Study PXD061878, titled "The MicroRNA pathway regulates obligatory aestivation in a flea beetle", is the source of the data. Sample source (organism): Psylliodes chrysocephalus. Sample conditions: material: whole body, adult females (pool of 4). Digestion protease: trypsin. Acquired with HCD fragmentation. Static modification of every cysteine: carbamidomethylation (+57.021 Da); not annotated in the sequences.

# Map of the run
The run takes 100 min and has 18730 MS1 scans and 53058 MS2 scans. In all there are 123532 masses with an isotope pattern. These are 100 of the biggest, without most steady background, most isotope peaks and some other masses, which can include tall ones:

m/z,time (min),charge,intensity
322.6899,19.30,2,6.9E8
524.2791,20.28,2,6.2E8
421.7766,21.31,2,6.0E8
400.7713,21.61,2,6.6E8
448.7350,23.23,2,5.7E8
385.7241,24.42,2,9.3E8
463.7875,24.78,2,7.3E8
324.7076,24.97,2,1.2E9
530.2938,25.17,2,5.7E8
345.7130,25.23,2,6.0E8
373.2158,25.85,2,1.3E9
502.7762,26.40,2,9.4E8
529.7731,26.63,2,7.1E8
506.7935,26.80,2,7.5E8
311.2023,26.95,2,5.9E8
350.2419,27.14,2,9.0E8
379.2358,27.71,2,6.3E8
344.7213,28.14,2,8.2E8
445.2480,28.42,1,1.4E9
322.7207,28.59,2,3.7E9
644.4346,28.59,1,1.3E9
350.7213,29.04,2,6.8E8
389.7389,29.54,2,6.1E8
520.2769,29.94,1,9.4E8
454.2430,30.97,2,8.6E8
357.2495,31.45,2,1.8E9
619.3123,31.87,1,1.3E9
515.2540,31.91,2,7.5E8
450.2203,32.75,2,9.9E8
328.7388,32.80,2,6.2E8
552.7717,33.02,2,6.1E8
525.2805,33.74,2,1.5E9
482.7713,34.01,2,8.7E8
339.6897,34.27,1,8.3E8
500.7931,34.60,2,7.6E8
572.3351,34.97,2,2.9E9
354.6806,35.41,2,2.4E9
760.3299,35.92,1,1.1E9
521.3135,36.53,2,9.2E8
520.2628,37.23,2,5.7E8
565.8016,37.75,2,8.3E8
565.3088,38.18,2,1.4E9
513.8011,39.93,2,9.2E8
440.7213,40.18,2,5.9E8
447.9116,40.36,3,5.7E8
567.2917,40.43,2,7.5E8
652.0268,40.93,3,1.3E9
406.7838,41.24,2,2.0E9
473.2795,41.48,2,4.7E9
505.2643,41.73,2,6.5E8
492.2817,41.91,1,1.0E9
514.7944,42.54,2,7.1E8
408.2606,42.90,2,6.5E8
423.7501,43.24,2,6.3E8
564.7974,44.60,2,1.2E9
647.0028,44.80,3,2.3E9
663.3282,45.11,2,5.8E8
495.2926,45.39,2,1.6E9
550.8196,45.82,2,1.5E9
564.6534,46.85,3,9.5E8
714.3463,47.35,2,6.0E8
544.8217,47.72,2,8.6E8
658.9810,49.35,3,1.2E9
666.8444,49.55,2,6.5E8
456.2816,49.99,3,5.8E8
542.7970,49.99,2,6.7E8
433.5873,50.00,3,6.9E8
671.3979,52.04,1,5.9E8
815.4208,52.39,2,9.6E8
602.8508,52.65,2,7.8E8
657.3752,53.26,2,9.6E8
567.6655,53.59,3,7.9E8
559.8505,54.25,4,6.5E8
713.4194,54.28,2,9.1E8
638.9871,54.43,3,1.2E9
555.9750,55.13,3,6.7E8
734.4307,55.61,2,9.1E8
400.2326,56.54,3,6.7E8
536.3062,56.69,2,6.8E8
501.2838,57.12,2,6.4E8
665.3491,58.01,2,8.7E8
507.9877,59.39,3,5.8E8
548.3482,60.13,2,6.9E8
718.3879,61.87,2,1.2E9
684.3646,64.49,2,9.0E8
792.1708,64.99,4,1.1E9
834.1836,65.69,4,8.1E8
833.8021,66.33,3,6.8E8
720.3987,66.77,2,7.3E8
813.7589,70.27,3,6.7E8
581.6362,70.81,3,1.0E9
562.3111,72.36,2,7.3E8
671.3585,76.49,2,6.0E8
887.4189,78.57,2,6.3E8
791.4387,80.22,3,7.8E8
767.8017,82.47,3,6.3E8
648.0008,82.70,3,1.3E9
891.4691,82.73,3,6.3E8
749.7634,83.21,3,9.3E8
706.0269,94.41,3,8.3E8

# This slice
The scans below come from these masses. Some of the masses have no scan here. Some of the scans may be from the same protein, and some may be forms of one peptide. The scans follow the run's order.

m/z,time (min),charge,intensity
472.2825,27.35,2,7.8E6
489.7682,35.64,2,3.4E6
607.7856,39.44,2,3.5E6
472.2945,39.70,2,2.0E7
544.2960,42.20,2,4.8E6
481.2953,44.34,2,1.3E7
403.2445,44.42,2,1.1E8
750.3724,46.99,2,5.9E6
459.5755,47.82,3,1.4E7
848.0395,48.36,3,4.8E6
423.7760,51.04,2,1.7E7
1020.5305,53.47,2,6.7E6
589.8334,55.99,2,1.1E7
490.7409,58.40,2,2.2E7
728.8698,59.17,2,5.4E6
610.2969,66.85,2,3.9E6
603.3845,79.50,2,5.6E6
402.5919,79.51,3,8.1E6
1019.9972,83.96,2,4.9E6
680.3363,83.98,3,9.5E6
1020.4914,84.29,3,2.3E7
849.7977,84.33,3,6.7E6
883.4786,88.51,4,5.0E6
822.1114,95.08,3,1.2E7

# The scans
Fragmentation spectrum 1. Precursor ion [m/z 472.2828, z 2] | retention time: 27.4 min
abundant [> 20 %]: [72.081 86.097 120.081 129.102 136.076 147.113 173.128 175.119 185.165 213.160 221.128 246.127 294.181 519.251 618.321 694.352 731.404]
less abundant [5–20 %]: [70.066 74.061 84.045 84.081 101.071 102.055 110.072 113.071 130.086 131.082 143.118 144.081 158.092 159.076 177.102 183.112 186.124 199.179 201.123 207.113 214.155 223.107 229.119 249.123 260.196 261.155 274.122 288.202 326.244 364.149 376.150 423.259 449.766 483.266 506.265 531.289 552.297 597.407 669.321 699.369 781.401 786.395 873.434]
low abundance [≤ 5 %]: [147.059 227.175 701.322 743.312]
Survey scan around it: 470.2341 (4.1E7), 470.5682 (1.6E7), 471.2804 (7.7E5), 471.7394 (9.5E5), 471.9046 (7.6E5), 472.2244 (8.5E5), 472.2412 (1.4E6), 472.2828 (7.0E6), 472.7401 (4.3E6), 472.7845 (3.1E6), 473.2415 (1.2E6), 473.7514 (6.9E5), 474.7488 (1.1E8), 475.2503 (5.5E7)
Shortlist:
  IVLVSAADR: probable, 95%
Protein: Uncharacterized protein (PSYICH_LOCUS5490, A0A9P0G9A7)
Fragment assignments:
- 72.081: V immonium
- 86.097: L/I immonium
- 158.092: y1-NH3
- 175.119: y1
- 185.165: a2
- 213.160: b2
- 326.244: b3
- 519.251: y5
- 618.321: y6
- 731.404: y7

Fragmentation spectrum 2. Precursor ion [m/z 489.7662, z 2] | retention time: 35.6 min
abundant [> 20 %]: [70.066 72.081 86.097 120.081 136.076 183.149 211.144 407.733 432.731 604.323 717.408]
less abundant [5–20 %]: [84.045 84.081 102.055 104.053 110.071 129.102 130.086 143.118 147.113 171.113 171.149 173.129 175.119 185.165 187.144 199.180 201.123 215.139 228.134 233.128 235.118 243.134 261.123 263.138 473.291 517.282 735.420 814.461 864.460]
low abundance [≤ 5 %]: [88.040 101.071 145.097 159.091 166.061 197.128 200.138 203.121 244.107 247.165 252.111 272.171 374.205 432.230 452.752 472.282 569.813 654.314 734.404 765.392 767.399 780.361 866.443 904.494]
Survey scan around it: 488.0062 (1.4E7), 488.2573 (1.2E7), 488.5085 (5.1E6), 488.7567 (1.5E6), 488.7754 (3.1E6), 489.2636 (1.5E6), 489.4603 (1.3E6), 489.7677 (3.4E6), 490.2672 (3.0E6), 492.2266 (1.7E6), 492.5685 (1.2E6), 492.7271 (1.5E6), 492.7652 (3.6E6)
Shortlist:
  YPLINAMR picked at isotope +1: probable, 90%
Protein: Chitinase (PSYICH_LOCUS7518, A0A9P0GE75)
Fragment assignments:
- 70.066: P immonium
- 86.097: L/I immonium
- 104.053: M immonium
- 136.076: Y immonium
- 175.119: y1
- 183.149: int PL-CO
- 200.138: int IN-CO
- 211.144: int PL
- 228.134: int IN
- 233.128: a2
- 261.123: b2
- 374.205: b3
- 407.733: y7^2
- 604.323: y5
- 717.408: y6
- 814.461: y7

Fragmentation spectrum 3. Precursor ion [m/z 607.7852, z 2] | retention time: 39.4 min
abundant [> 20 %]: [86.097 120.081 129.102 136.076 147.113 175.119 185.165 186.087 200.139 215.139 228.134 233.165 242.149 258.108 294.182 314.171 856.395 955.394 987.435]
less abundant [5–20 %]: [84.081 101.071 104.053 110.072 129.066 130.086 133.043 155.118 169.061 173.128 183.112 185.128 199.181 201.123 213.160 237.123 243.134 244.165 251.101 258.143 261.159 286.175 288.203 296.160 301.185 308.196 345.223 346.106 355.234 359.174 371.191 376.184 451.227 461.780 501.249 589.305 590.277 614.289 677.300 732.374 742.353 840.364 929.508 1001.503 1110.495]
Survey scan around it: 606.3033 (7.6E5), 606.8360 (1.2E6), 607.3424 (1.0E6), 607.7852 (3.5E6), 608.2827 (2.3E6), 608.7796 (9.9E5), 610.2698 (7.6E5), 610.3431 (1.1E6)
Shortlist:
  NLMNQYFER: secure, 99%
Protein: Eukaryotic translation initiation factor 4 gamma 2 (PSYICH_LOCUS7076, A0A9P0CQ84)
Fragment assignments:
- 86.097: L/I immonium
- 101.071: Q immonium
- 104.053: M immonium
- 120.081: F immonium
- 136.076: Y immonium
- 175.119: y1
- 200.139: a2
- 228.134: b2
- 359.174: b3
- 451.227: y3
- 614.289: y4
- 742.353: y5
- 856.395: y6
- 987.435: y7

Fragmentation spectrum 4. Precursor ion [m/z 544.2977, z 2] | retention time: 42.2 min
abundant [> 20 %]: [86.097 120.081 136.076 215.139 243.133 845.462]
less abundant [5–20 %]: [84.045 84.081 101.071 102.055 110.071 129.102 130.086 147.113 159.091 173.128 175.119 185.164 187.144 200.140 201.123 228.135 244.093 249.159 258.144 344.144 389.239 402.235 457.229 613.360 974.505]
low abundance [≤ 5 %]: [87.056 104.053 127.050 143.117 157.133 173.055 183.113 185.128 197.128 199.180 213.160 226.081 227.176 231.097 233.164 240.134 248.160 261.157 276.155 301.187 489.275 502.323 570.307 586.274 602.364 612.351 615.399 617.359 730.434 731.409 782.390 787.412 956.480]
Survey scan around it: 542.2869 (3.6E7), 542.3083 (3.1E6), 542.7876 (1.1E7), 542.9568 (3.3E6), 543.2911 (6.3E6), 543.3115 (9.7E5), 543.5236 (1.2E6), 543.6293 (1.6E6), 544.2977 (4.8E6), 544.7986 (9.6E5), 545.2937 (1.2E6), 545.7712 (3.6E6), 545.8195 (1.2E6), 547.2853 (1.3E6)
Shortlist:
  IDLDEIEIK: favoured, 75%
  IDLDEIIEK: outside chance, 10%
  something unlisted: outside chance, 15%
The peaks leave doubt about the order of one residue pair.
Protein: Protein hunchback (PSYICH_LOCUS12865, A0A9P0D510), if the peptide is right
Fragment assignments, taking the likeliest candidate:
- 84.045: E-H2O immonium
- 84.081: K-NH3 immonium
- 86.097: L/I immonium
- 102.055: E immonium
- 129.102: y1-H2O
- 130.086: y1-NH3
- 147.113: y1
- 201.123: a2
- 344.144: int DLD
- 389.239: y3
- 457.229: b4
- 502.323: y4
- 586.274: b5
- 613.360: y5-H2O
- 974.505: y8

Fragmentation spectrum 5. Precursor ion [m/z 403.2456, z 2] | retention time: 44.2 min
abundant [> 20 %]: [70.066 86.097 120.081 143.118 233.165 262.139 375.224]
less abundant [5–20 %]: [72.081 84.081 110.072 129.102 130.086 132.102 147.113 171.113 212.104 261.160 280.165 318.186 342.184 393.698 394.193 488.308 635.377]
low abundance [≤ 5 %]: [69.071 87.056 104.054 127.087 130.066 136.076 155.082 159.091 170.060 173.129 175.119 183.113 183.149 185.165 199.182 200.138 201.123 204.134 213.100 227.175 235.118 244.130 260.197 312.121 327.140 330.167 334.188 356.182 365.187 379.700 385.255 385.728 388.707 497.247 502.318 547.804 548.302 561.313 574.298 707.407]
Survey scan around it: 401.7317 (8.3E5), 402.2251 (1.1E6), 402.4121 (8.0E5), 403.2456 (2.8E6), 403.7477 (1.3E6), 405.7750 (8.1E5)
Shortlist:
  AVFEVIK: uncertain, 50%
  something unlisted: uncertain, 50%
Protein: non-specific serine/threonine protein kinase (PSYICH_LOCUS519, A0A9P0CDA5), if the peptide is right
Fragment assignments:
- 72.081: V immonium
- 84.081: K-NH3 immonium
- 86.097: L/I immonium
- 120.081: F immonium
- 129.102: y1-H2O
- 130.086: y1-NH3
- 143.118: a2
- 147.113: y1
- 171.113: b2
- 260.197: y2
- 488.308: y4
- 635.377: y5

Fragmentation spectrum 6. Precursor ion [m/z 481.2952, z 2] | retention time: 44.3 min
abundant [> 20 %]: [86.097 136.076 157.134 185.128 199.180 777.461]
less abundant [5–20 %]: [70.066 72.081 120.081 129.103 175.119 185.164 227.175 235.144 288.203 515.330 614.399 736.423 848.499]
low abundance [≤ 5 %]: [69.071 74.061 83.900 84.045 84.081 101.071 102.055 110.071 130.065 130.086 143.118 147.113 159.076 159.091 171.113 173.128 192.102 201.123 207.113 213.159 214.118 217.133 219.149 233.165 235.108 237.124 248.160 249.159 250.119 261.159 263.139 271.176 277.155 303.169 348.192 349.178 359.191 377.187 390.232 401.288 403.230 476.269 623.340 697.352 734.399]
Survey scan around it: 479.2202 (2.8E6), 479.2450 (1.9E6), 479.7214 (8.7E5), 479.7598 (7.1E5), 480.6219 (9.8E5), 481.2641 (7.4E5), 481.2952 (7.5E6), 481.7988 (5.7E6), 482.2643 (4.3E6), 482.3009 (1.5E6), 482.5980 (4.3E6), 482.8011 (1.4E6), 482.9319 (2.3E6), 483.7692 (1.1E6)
Shortlist:
  IAYVNLLR: secure, 99%
Protein: Chitinase (PSYICH_LOCUS7518, A0A9P0GE75)
Fragment assignments:
- 72.081: V immonium
- 86.097: L/I immonium
- 136.076: Y immonium
- 157.134: a2
- 175.119: y1
- 185.128: b2
- 199.180: int LL-CO
- 207.113: int AY-CO
- 214.118: int VN
- 227.175: int LL
- 235.108: int AY
- 235.144: int YV-CO
- 263.139: int YV
- 271.176: y2-NH3
- 288.203: y2
- 348.192: b3
- 401.288: y3
- 515.330: y4
- 614.399: y5
- 777.461: y6
- 848.499: y7

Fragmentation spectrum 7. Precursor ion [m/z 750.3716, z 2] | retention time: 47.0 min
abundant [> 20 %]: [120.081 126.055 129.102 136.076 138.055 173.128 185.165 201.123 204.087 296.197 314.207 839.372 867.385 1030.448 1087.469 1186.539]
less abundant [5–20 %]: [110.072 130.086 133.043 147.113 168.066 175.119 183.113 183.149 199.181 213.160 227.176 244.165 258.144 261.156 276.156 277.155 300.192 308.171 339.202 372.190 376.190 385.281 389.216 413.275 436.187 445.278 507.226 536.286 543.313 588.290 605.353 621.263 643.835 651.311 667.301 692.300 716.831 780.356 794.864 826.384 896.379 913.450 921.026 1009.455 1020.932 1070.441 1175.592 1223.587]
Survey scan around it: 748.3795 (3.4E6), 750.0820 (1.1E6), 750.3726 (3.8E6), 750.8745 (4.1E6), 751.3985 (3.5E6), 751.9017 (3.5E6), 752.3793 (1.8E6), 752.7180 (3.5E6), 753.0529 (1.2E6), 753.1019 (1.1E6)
Shortlist:
  LSLVGYSEDFQNK: secure, 99%
Protein: a variant or close relative of Uncharacterized protein (PSYICH_LOCUS4136, A0A9P0CJS2)
Fragment assignments:
- 120.081: F immonium
- 129.102: y1-H2O
- 130.086: y1-NH3
- 136.076: Y immonium
- 147.113: y1
- 173.128: a2
- 183.113: b2-H2O
- 185.165: int LV-CO
- 201.123: b2
- 213.160: int LV
- 261.156: y2
- 296.197: b3-H2O
- 300.192: int SLV
- 314.207: b3
- 372.190: y3-NH3
- 385.281: a4
- 389.216: y3
- 413.275: b4
- 536.286: y4
- 651.311: y5
- 780.356: y6
- 867.385: y7
- 1030.448: y8
- 1070.441: y9-NH3
- 1087.469: y9
- 1186.539: y10

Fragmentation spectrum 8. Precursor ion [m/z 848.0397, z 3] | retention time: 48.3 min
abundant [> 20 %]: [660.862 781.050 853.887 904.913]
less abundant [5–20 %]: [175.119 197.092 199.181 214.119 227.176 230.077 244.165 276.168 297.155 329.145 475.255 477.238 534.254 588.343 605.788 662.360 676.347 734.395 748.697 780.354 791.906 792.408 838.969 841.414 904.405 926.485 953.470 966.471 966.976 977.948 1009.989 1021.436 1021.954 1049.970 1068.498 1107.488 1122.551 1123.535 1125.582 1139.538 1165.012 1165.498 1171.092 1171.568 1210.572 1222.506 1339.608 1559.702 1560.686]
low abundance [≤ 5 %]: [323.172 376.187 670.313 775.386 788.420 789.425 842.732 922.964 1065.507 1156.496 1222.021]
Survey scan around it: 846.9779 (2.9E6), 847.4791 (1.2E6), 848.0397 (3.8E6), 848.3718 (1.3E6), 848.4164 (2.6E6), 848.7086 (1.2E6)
Shortlist:
  VNDDGSFTFGYEAADGSFKEETR: secure, 99%
Protein: Uncharacterized protein (PSYICH_LOCUS5490, A0A9P0G9A7)
Fragment assignments:
- 175.119: y1
- 197.092: b2-NH3
- 214.119: b2
- 276.168: y2
- 329.145: b3
- 477.238: y8^2
- 534.254: y4
- 605.788: y11^2
- 670.313: y12^2
- 780.354: y14^2
- 853.887: y15^2
- 904.405: y16^2
- 904.913: y16^2 M+1
- 953.470: y8
- 977.948: y17^2
- 1049.970: y19^2
- 1068.498: y9
- 1107.488: y20^2
- 1139.538: y10
- 1156.496: y21-NH3^2
- 1165.012: y21^2
- 1210.572: y11
- 1222.021: y22^2
- 1339.608: y12
- 1559.702: y14

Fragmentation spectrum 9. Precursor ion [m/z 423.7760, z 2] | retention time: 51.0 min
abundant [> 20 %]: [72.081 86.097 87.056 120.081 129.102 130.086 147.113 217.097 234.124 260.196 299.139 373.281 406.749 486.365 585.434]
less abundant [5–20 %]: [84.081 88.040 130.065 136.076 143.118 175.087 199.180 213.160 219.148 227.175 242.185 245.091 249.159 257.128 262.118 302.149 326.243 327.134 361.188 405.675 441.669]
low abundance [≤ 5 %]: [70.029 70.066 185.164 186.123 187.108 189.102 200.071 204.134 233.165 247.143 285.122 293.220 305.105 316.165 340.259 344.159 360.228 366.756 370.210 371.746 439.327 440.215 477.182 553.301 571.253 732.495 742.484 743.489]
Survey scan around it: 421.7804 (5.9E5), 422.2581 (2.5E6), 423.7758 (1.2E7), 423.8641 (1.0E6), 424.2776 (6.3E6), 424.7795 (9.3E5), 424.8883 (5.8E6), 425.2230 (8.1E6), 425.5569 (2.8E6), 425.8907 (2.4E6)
Shortlist:
  NFVLLLK: secure, 99%
Protein: Chitinase (PSYICH_LOCUS7518, A0A9P0GE75)
Fragment assignments:
- 72.081: V immonium
- 84.081: K-NH3 immonium
- 86.097: L/I immonium
- 87.056: a1
- 120.081: F immonium
- 129.102: y1-H2O
- 130.086: y1-NH3
- 147.113: y1
- 185.164: int VL-CO
- 199.180: int LL-CO
- 213.160: int VL
- 219.148: int FV-CO
- 227.175: int LL
- 234.124: a2
- 242.185: y2-H2O
- 245.091: b2-NH3
- 247.143: int FV
- 260.196: y2
- 262.118: b2
- 293.220: y5^2
- 326.243: int VLL
- 340.259: int LLL
- 344.159: b3-NH3
- 360.228: int FVL
- 361.188: b3
- 366.756: y6^2
- 373.281: y3
- 439.327: int VLLL
- 486.365: y4
- 585.434: y5
- 732.495: y6

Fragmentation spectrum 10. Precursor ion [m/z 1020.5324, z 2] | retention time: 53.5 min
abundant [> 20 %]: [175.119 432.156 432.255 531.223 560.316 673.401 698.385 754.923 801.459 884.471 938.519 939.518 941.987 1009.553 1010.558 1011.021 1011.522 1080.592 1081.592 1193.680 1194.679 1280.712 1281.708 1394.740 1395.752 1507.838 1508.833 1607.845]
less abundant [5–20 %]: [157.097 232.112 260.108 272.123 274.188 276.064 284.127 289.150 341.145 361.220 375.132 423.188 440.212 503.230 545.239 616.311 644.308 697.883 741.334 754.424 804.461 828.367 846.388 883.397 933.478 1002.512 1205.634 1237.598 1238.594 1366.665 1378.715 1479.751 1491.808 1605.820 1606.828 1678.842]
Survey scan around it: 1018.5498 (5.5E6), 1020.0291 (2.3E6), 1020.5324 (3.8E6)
Shortlist: unidentified
Part of the spectrum fits: GVDCVLNSLAAHQLQASVR [z=2] - b2 157.097, y1 175.119, b3 272.123, y2 274.188, y3 361.220, b4 432.156, y4 432.255, b5 531.223, y5 560.316, b6 644.308, y6 673.401, y7 801.459, y8 938.519, y9 1009.553, y10 1080.592, y11 1193.680, b12 1237.598, y12 1280.712, y14 1507.838

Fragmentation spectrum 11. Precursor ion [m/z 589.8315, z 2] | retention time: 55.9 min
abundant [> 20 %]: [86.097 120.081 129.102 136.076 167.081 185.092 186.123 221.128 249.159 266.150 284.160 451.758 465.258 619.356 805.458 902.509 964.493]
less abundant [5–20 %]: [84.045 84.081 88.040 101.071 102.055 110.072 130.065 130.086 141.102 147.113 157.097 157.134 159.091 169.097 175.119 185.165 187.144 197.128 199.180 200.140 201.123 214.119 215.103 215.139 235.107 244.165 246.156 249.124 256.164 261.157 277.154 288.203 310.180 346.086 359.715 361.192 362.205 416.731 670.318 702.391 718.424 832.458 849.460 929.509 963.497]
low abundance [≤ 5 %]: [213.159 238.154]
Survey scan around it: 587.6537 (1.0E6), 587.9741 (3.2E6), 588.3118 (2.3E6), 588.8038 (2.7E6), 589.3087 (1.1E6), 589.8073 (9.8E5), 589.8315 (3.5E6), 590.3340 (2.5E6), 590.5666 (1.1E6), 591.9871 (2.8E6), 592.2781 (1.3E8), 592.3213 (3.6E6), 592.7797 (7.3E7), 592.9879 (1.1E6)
Shortlist:
  LYPSVPFISR: favoured, 80%
  something unlisted: outside chance, 20%
Protein: Cytochrome P450 (PSYICH_LOCUS1515, A0A9P0CC77), if the peptide is right
Fragment assignments:
- 86.097: L/I immonium
- 120.081: F immonium
- 136.076: Y immonium
- 157.097: int PS-CO
- 167.081: int PS-H2O
- 175.119: y1
- 185.092: int PS
- 197.128: int VP
- 201.123: int IS
- 249.159: a2
- 261.157: int FI
- 266.150: int PSV-H2O
- 277.154: b2
- 284.160: int PSV
- 310.180: y5^2
- 359.715: y6^2
- 451.758: y8^2
- 619.356: y5
- 718.424: y6
- 805.458: y7
- 902.509: y8

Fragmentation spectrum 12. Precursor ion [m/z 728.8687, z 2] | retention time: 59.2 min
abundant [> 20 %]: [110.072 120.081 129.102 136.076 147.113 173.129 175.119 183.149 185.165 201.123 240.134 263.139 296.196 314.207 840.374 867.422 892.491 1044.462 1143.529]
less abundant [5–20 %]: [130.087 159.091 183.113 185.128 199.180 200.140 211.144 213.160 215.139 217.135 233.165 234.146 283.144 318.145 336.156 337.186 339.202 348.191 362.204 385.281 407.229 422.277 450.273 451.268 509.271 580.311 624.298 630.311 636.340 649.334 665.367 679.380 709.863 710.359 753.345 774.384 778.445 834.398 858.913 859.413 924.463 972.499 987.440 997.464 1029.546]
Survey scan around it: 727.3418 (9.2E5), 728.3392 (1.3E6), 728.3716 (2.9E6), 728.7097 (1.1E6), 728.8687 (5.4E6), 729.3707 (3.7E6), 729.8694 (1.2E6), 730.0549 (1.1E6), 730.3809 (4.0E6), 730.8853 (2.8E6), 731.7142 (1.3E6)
Shortlist:
  LSLVGFSEDFQSK: secure, 99%
Protein: Uncharacterized protein (PSYICH_LOCUS4136, A0A9P0CJS2)
Fragment assignments:
- 120.081: F immonium
- 129.102: y1-H2O
- 130.087: y1-NH3
- 147.113: y1
- 173.129: a2
- 183.113: b2-H2O
- 201.123: b2
- 234.146: y2
- 296.196: b3-H2O
- 314.207: b3
- 362.204: y3
- 509.271: y4
- 624.298: y5
- 753.345: y6
- 840.374: y7
- 987.440: y8
- 1044.462: y9
- 1143.529: y10

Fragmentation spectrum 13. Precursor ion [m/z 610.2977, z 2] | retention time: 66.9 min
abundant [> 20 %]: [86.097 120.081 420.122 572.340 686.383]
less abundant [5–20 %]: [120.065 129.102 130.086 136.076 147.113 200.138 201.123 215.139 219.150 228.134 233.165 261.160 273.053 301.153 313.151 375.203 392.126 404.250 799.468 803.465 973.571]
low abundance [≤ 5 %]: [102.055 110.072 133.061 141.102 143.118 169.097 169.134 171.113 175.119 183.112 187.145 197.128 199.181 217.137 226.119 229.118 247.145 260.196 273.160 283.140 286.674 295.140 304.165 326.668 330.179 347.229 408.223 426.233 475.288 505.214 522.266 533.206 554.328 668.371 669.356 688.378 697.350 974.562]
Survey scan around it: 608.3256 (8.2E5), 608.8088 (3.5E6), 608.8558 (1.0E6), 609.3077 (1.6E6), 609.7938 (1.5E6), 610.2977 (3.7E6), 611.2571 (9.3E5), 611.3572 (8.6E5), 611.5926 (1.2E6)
Shortlist: no reliable match

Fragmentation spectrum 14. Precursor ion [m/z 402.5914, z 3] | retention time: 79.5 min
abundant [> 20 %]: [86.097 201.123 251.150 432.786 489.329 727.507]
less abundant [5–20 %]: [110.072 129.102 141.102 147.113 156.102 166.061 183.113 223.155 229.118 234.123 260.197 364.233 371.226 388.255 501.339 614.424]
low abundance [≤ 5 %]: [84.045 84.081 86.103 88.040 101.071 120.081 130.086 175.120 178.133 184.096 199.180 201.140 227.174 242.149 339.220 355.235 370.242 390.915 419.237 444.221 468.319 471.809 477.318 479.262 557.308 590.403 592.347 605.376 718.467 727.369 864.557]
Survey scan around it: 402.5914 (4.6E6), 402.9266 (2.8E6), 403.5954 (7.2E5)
Shortlist:
  DILHLLLQLK: secure, 99%
Protein: Cytochrome P450 (PSYICH_LOCUS5202, A0A9P0CKY4)
Fragment assignments:
- 84.045: Q-NH3 immonium
- 84.081: K-NH3 immonium
- 86.097: L/I immonium
- 88.040: a1
- 101.071: Q immonium
- 110.072: H immonium
- 129.102: y1-H2O
- 130.086: y1-NH3
- 147.113: y1
- 199.180: int IL-CO
- 201.123: a2
- 223.155: int LH-CO
- 227.174: int IL
- 229.118: b2
- 242.149: int LQ
- 251.150: int LH
- 260.197: y2
- 355.235: int LLQ
- 364.233: int ILH
- 370.242: y3-H2O
- 371.226: y3-NH3
- 388.255: y3
- 432.786: y7^2
- 468.319: int LLLQ
- 477.318: int ILHL
- 479.262: b4
- 489.329: y8^2
- 501.339: y4
- 592.347: b5
- 614.424: y5
- 727.507: y6

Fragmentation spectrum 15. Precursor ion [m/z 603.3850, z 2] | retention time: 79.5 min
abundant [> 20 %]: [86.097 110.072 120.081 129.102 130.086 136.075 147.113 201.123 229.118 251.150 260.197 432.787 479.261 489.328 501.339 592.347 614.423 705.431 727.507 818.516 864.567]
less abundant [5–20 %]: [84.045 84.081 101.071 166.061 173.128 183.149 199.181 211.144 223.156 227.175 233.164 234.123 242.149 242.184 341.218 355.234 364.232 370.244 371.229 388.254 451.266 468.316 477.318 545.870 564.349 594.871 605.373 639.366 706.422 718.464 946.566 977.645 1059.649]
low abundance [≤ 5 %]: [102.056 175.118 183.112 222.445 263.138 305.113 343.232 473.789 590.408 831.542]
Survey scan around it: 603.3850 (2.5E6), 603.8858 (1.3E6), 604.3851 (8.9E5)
The same neutral mass as scan 14, in a different charge state and at about the same time. The peaks in common include that scan's y1, y2, y3, y4, y5, y6, y7^2 and y8^2.
Shortlist:
  DILHLLLQLK: secure, 99%
Protein: Cytochrome P450 (PSYICH_LOCUS5202, A0A9P0CKY4)
Fragment assignments:
- 84.045: Q-NH3 immonium
- 84.081: K-NH3 immonium
- 86.097: L/I immonium
- 101.071: Q immonium
- 110.072: H immonium
- 129.102: y1-H2O
- 130.086: y1-NH3
- 147.113: y1
- 199.181: int IL-CO
- 201.123: a2
- 223.156: int LH-CO
- 227.175: int IL
- 229.118: b2
- 242.149: int LQ
- 242.184: y2-H2O
- 251.150: int LH
- 260.197: y2
- 355.234: int LLQ
- 364.232: int ILH
- 370.244: y3-H2O
- 371.229: y3-NH3
- 388.254: y3
- 432.787: y7^2
- 451.266: a4
- 468.316: int LLLQ
- 473.789: b8^2
- 477.318: int ILHL
- 479.261: b4
- 489.328: y8^2
- 501.339: y4
- 545.870: y9^2
- 564.349: a5
- 592.347: b5
- 594.871: parent-NH3^2
- 614.423: y5
- 705.431: b6
- 727.507: y6
- 818.516: b7
- 864.567: y7
- 946.566: b8
- 977.645: y8
- 1059.649: b9

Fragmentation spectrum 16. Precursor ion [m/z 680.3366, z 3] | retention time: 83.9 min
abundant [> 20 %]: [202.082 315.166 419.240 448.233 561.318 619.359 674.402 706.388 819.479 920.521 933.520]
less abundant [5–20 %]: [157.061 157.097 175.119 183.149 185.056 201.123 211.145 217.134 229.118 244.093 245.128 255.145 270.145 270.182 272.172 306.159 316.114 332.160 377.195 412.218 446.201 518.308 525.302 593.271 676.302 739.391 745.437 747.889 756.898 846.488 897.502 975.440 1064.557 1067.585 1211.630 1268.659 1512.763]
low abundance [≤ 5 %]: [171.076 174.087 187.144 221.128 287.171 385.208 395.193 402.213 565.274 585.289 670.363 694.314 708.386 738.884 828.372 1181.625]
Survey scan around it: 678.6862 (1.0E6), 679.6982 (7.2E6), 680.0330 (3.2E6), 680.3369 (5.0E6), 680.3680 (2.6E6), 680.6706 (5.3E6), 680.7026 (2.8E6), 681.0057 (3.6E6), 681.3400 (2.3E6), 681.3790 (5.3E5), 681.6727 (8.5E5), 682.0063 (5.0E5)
Shortlist:
  GVIDAEDQFMSTAILAAMR: secure, 99%
Protein: dCMP deaminase (PSYICH_LOCUS12840, A0A9P0GFC8)
Fragment assignments:
- 157.097: b2
- 175.119: y1
- 270.182: b3
- 306.159: y2
- 316.114: int DAE
- 377.195: y3
- 385.208: b4
- 448.233: y4
- 561.318: y5
- 585.289: b6
- 674.402: y6
- 745.437: y7
- 828.372: b8
- 846.488: y8
- 933.520: y9
- 975.440: b9
- 1064.557: y10
- 1211.630: y11
Likely co-fragmented peptide: SNLPLPFSNFTLSTVFPR [z=3] - b2 202.082, y2 272.172, b3 315.166, b4 412.218, y3 419.240, y4 518.308, b5 525.302, y5 619.359, y6 706.388, y8 920.521, y9 1067.585, y10 1181.625, y11 1268.659

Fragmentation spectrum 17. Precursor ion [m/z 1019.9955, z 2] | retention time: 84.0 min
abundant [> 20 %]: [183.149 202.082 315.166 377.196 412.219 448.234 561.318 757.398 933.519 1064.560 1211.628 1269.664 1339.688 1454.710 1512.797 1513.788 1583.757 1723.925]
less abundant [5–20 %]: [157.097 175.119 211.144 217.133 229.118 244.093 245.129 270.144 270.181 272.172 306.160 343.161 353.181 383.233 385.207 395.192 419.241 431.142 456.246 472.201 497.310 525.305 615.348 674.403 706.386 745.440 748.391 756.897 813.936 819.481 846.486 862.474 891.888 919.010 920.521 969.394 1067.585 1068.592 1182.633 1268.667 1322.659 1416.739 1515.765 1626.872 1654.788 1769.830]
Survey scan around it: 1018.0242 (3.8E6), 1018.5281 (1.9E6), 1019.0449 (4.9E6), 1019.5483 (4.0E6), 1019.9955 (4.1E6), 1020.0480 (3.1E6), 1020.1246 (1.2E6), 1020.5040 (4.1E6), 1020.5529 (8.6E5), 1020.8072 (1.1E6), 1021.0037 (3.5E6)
Same neutral mass as scan 16, in a different charge state and at about the same time. Recurring here: scan 16's y4, y5, y6, y7, y8, y9, y10 and y11.
Shortlist:
  GVIDAEDQFMSTAILAAMR: probable, 90%
Protein: dCMP deaminase (PSYICH_LOCUS12840, A0A9P0GFC8)
Fragment assignments:
- 157.097: b2
- 175.119: y1
- 270.181: b3
- 306.160: y2
- 377.196: y3
- 385.207: b4
- 431.142: int DAED
- 448.234: y4
- 456.246: b5
- 561.318: y5
- 674.403: y6
- 745.440: y7
- 846.486: y8
- 933.519: y9
- 1064.560: y10
- 1211.628: y11
- 1322.659: y12-NH3
- 1339.688: y12
- 1454.710: y13
- 1583.757: y14
- 1654.788: y15
- 1769.830: y16

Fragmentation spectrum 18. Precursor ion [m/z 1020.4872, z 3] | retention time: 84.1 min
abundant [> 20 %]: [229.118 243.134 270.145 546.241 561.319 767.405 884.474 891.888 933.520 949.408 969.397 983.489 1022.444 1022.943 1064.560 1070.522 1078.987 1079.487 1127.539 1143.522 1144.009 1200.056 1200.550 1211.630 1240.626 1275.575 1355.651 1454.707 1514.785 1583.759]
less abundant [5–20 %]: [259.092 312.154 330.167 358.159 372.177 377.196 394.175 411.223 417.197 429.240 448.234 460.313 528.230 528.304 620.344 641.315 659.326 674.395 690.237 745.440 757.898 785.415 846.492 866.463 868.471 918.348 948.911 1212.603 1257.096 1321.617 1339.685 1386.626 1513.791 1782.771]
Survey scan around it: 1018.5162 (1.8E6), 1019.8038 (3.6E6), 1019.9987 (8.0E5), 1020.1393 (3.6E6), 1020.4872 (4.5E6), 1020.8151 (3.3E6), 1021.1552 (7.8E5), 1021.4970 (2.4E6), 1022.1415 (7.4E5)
Shortlist:
  M[Oxidation]FLFCFRGVIDAEDQFMSTAILAAMR picked at isotope +3: probable, 90%
Protein: dCMP deaminase (PSYICH_LOCUS12840, A0A9P0GFC8)
Fragment assignments:
- 377.196: y3
- 448.234: y4
- 561.319: y5
- 745.440: y7
- 846.492: y8
- 933.520: y9
- 1064.560: y10
- 1211.630: y11
- 1339.685: y12
- 1454.707: y13
- 1583.759: y14

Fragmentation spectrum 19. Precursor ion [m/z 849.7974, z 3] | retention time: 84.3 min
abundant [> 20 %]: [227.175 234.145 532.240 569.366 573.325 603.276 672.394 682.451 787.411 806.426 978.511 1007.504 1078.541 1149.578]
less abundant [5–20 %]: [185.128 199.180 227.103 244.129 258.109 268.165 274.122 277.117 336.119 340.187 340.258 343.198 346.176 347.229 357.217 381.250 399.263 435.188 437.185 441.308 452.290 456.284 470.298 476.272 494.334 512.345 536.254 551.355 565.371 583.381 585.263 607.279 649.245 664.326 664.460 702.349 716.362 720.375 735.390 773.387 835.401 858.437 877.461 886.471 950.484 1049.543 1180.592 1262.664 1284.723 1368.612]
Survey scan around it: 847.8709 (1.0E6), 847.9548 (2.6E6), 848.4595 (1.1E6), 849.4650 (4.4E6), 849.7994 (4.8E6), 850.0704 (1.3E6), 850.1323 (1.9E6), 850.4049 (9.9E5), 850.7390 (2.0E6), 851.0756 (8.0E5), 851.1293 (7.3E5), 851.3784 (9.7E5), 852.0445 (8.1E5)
Shortlist:
  LLLTAAVPASFEAIAAGYDVPEISK picked at isotope +1: secure, 99%
Protein: Chitinase (PSYICH_LOCUS7518, A0A9P0GE75)
Fragment assignments:
- 185.128: int AI
- 199.180: a2
- 227.103: int PE
- 227.175: b2
- 234.145: y2
- 244.129: int TAA
- 268.165: int AVP
- 277.117: int FE
- 336.119: int GYD
- 340.187: int PEI
- 340.258: b3
- 343.198: int TAAV
- 347.229: y3
- 399.263: int LLTA
- 435.188: int ASFE
- 441.308: b4
- 476.272: y4
- 494.334: b5-H2O
- 512.345: b5
- 532.240: int PASFE
- 565.371: b6-H2O
- 573.325: y5
- 583.381: b6
- 603.276: int PASFEA
- 672.394: y6
- 682.451: b7
- 950.484: y8
- 1007.504: y9
- 1078.541: y10
- 1149.578: y11
- 1262.664: y12
- 1284.723: b13

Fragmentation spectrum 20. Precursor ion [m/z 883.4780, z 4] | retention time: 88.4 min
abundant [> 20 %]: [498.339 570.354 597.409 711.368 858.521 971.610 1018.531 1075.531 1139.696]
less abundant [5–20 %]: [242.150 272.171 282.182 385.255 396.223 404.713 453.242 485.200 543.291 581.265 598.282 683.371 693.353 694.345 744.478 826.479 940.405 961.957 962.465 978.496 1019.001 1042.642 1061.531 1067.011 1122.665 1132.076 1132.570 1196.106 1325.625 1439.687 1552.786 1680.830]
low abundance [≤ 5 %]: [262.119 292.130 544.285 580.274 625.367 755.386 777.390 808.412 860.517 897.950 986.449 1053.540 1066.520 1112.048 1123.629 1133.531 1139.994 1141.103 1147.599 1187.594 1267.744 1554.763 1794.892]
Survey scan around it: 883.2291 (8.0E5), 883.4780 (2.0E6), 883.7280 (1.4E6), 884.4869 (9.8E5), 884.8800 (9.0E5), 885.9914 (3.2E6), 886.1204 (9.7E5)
Shortlist: unknown

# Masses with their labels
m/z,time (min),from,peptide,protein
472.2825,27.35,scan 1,IVLVSAADR,Uncharacterized protein (A0A9P0G9A7)
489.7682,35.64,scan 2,YPLINAMR picked at isotope +1,Chitinase (A0A9P0GE75)
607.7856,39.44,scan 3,NLMNQYFER,Eukaryotic translation initiation factor 4 gamma 2 (A0A9P0CQ84)
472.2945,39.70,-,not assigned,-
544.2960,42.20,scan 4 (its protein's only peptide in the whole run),IDLDEIEIK (uncertain),"Protein hunchback (A0A9P0D510), if the peptide is right (rests on one peptide)"
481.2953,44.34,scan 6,IAYVNLLR,Chitinase (A0A9P0GE75)
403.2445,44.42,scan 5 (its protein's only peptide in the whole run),AVFEVIK (uncertain),"non-specific serine/threonine protein kinase (A0A9P0CDA5), if the peptide is right (rests on one peptide)"
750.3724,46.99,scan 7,LSLVGYSEDFQNK,a variant or close relative of Uncharacterized protein (A0A9P0CJS2)
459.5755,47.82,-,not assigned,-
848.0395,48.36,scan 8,VNDDGSFTFGYEAADGSFKEETR,Uncharacterized protein (A0A9P0G9A7)
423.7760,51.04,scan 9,NFVLLLK,Chitinase (A0A9P0GE75)
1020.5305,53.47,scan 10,not assigned,-
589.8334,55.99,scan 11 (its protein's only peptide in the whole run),LYPSVPFISR (uncertain),"Cytochrome P450 (A0A9P0CC77), if the peptide is right (rests on one peptide)"
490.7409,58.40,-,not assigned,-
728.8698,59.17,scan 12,LSLVGFSEDFQSK,Uncharacterized protein (A0A9P0CJS2)
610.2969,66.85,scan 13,not assigned,-
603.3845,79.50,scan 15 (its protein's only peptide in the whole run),DILHLLLQLK,Cytochrome P450 (A0A9P0CKY4) (rests on one peptide)
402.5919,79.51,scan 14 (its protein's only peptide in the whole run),DILHLLLQLK,Cytochrome P450 (A0A9P0CKY4) (rests on one peptide)
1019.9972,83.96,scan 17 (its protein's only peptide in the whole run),GVIDAEDQFMSTAILAAMR,dCMP deaminase (A0A9P0GFC8) (rests on one peptide)
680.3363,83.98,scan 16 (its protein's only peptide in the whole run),GVIDAEDQFMSTAILAAMR,dCMP deaminase (A0A9P0GFC8) (rests on one peptide)
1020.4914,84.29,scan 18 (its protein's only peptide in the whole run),M[Oxidation]FLFCFRGVIDAEDQFMSTAILAAMR picked at isotope +3,dCMP deaminase (A0A9P0GFC8) (rests on one peptide)
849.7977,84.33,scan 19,LLLTAAVPASFEAIAAGYDVPEISK picked at isotope +1,Chitinase (A0A9P0GE75)
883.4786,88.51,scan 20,not assigned,-
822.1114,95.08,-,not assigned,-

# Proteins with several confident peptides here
- Scans 1 and 8: 2 peptides of Uncharacterized protein (PSYICH_LOCUS5490, A0A9P0G9A7). These scans cover residues 54-62 and 111-133 of its 535 residues.
- Scans 2, 6, 9 and 19: 4 peptides of Chitinase (PSYICH_LOCUS7518, A0A9P0GE75). These scans cover residues 219-225, 654-661, 679-703 and 878-885 of its 984 residues.
- Scans 7 and 12: 2 peptides of Uncharacterized protein (PSYICH_LOCUS4136, A0A9P0CJS2) or of its close relatives.
- Scans 16, 17 and 18: 2 peptides of dCMP deaminase (PSYICH_LOCUS12840, A0A9P0GFC8). These scans cover residues 1-26 of its 239 residues.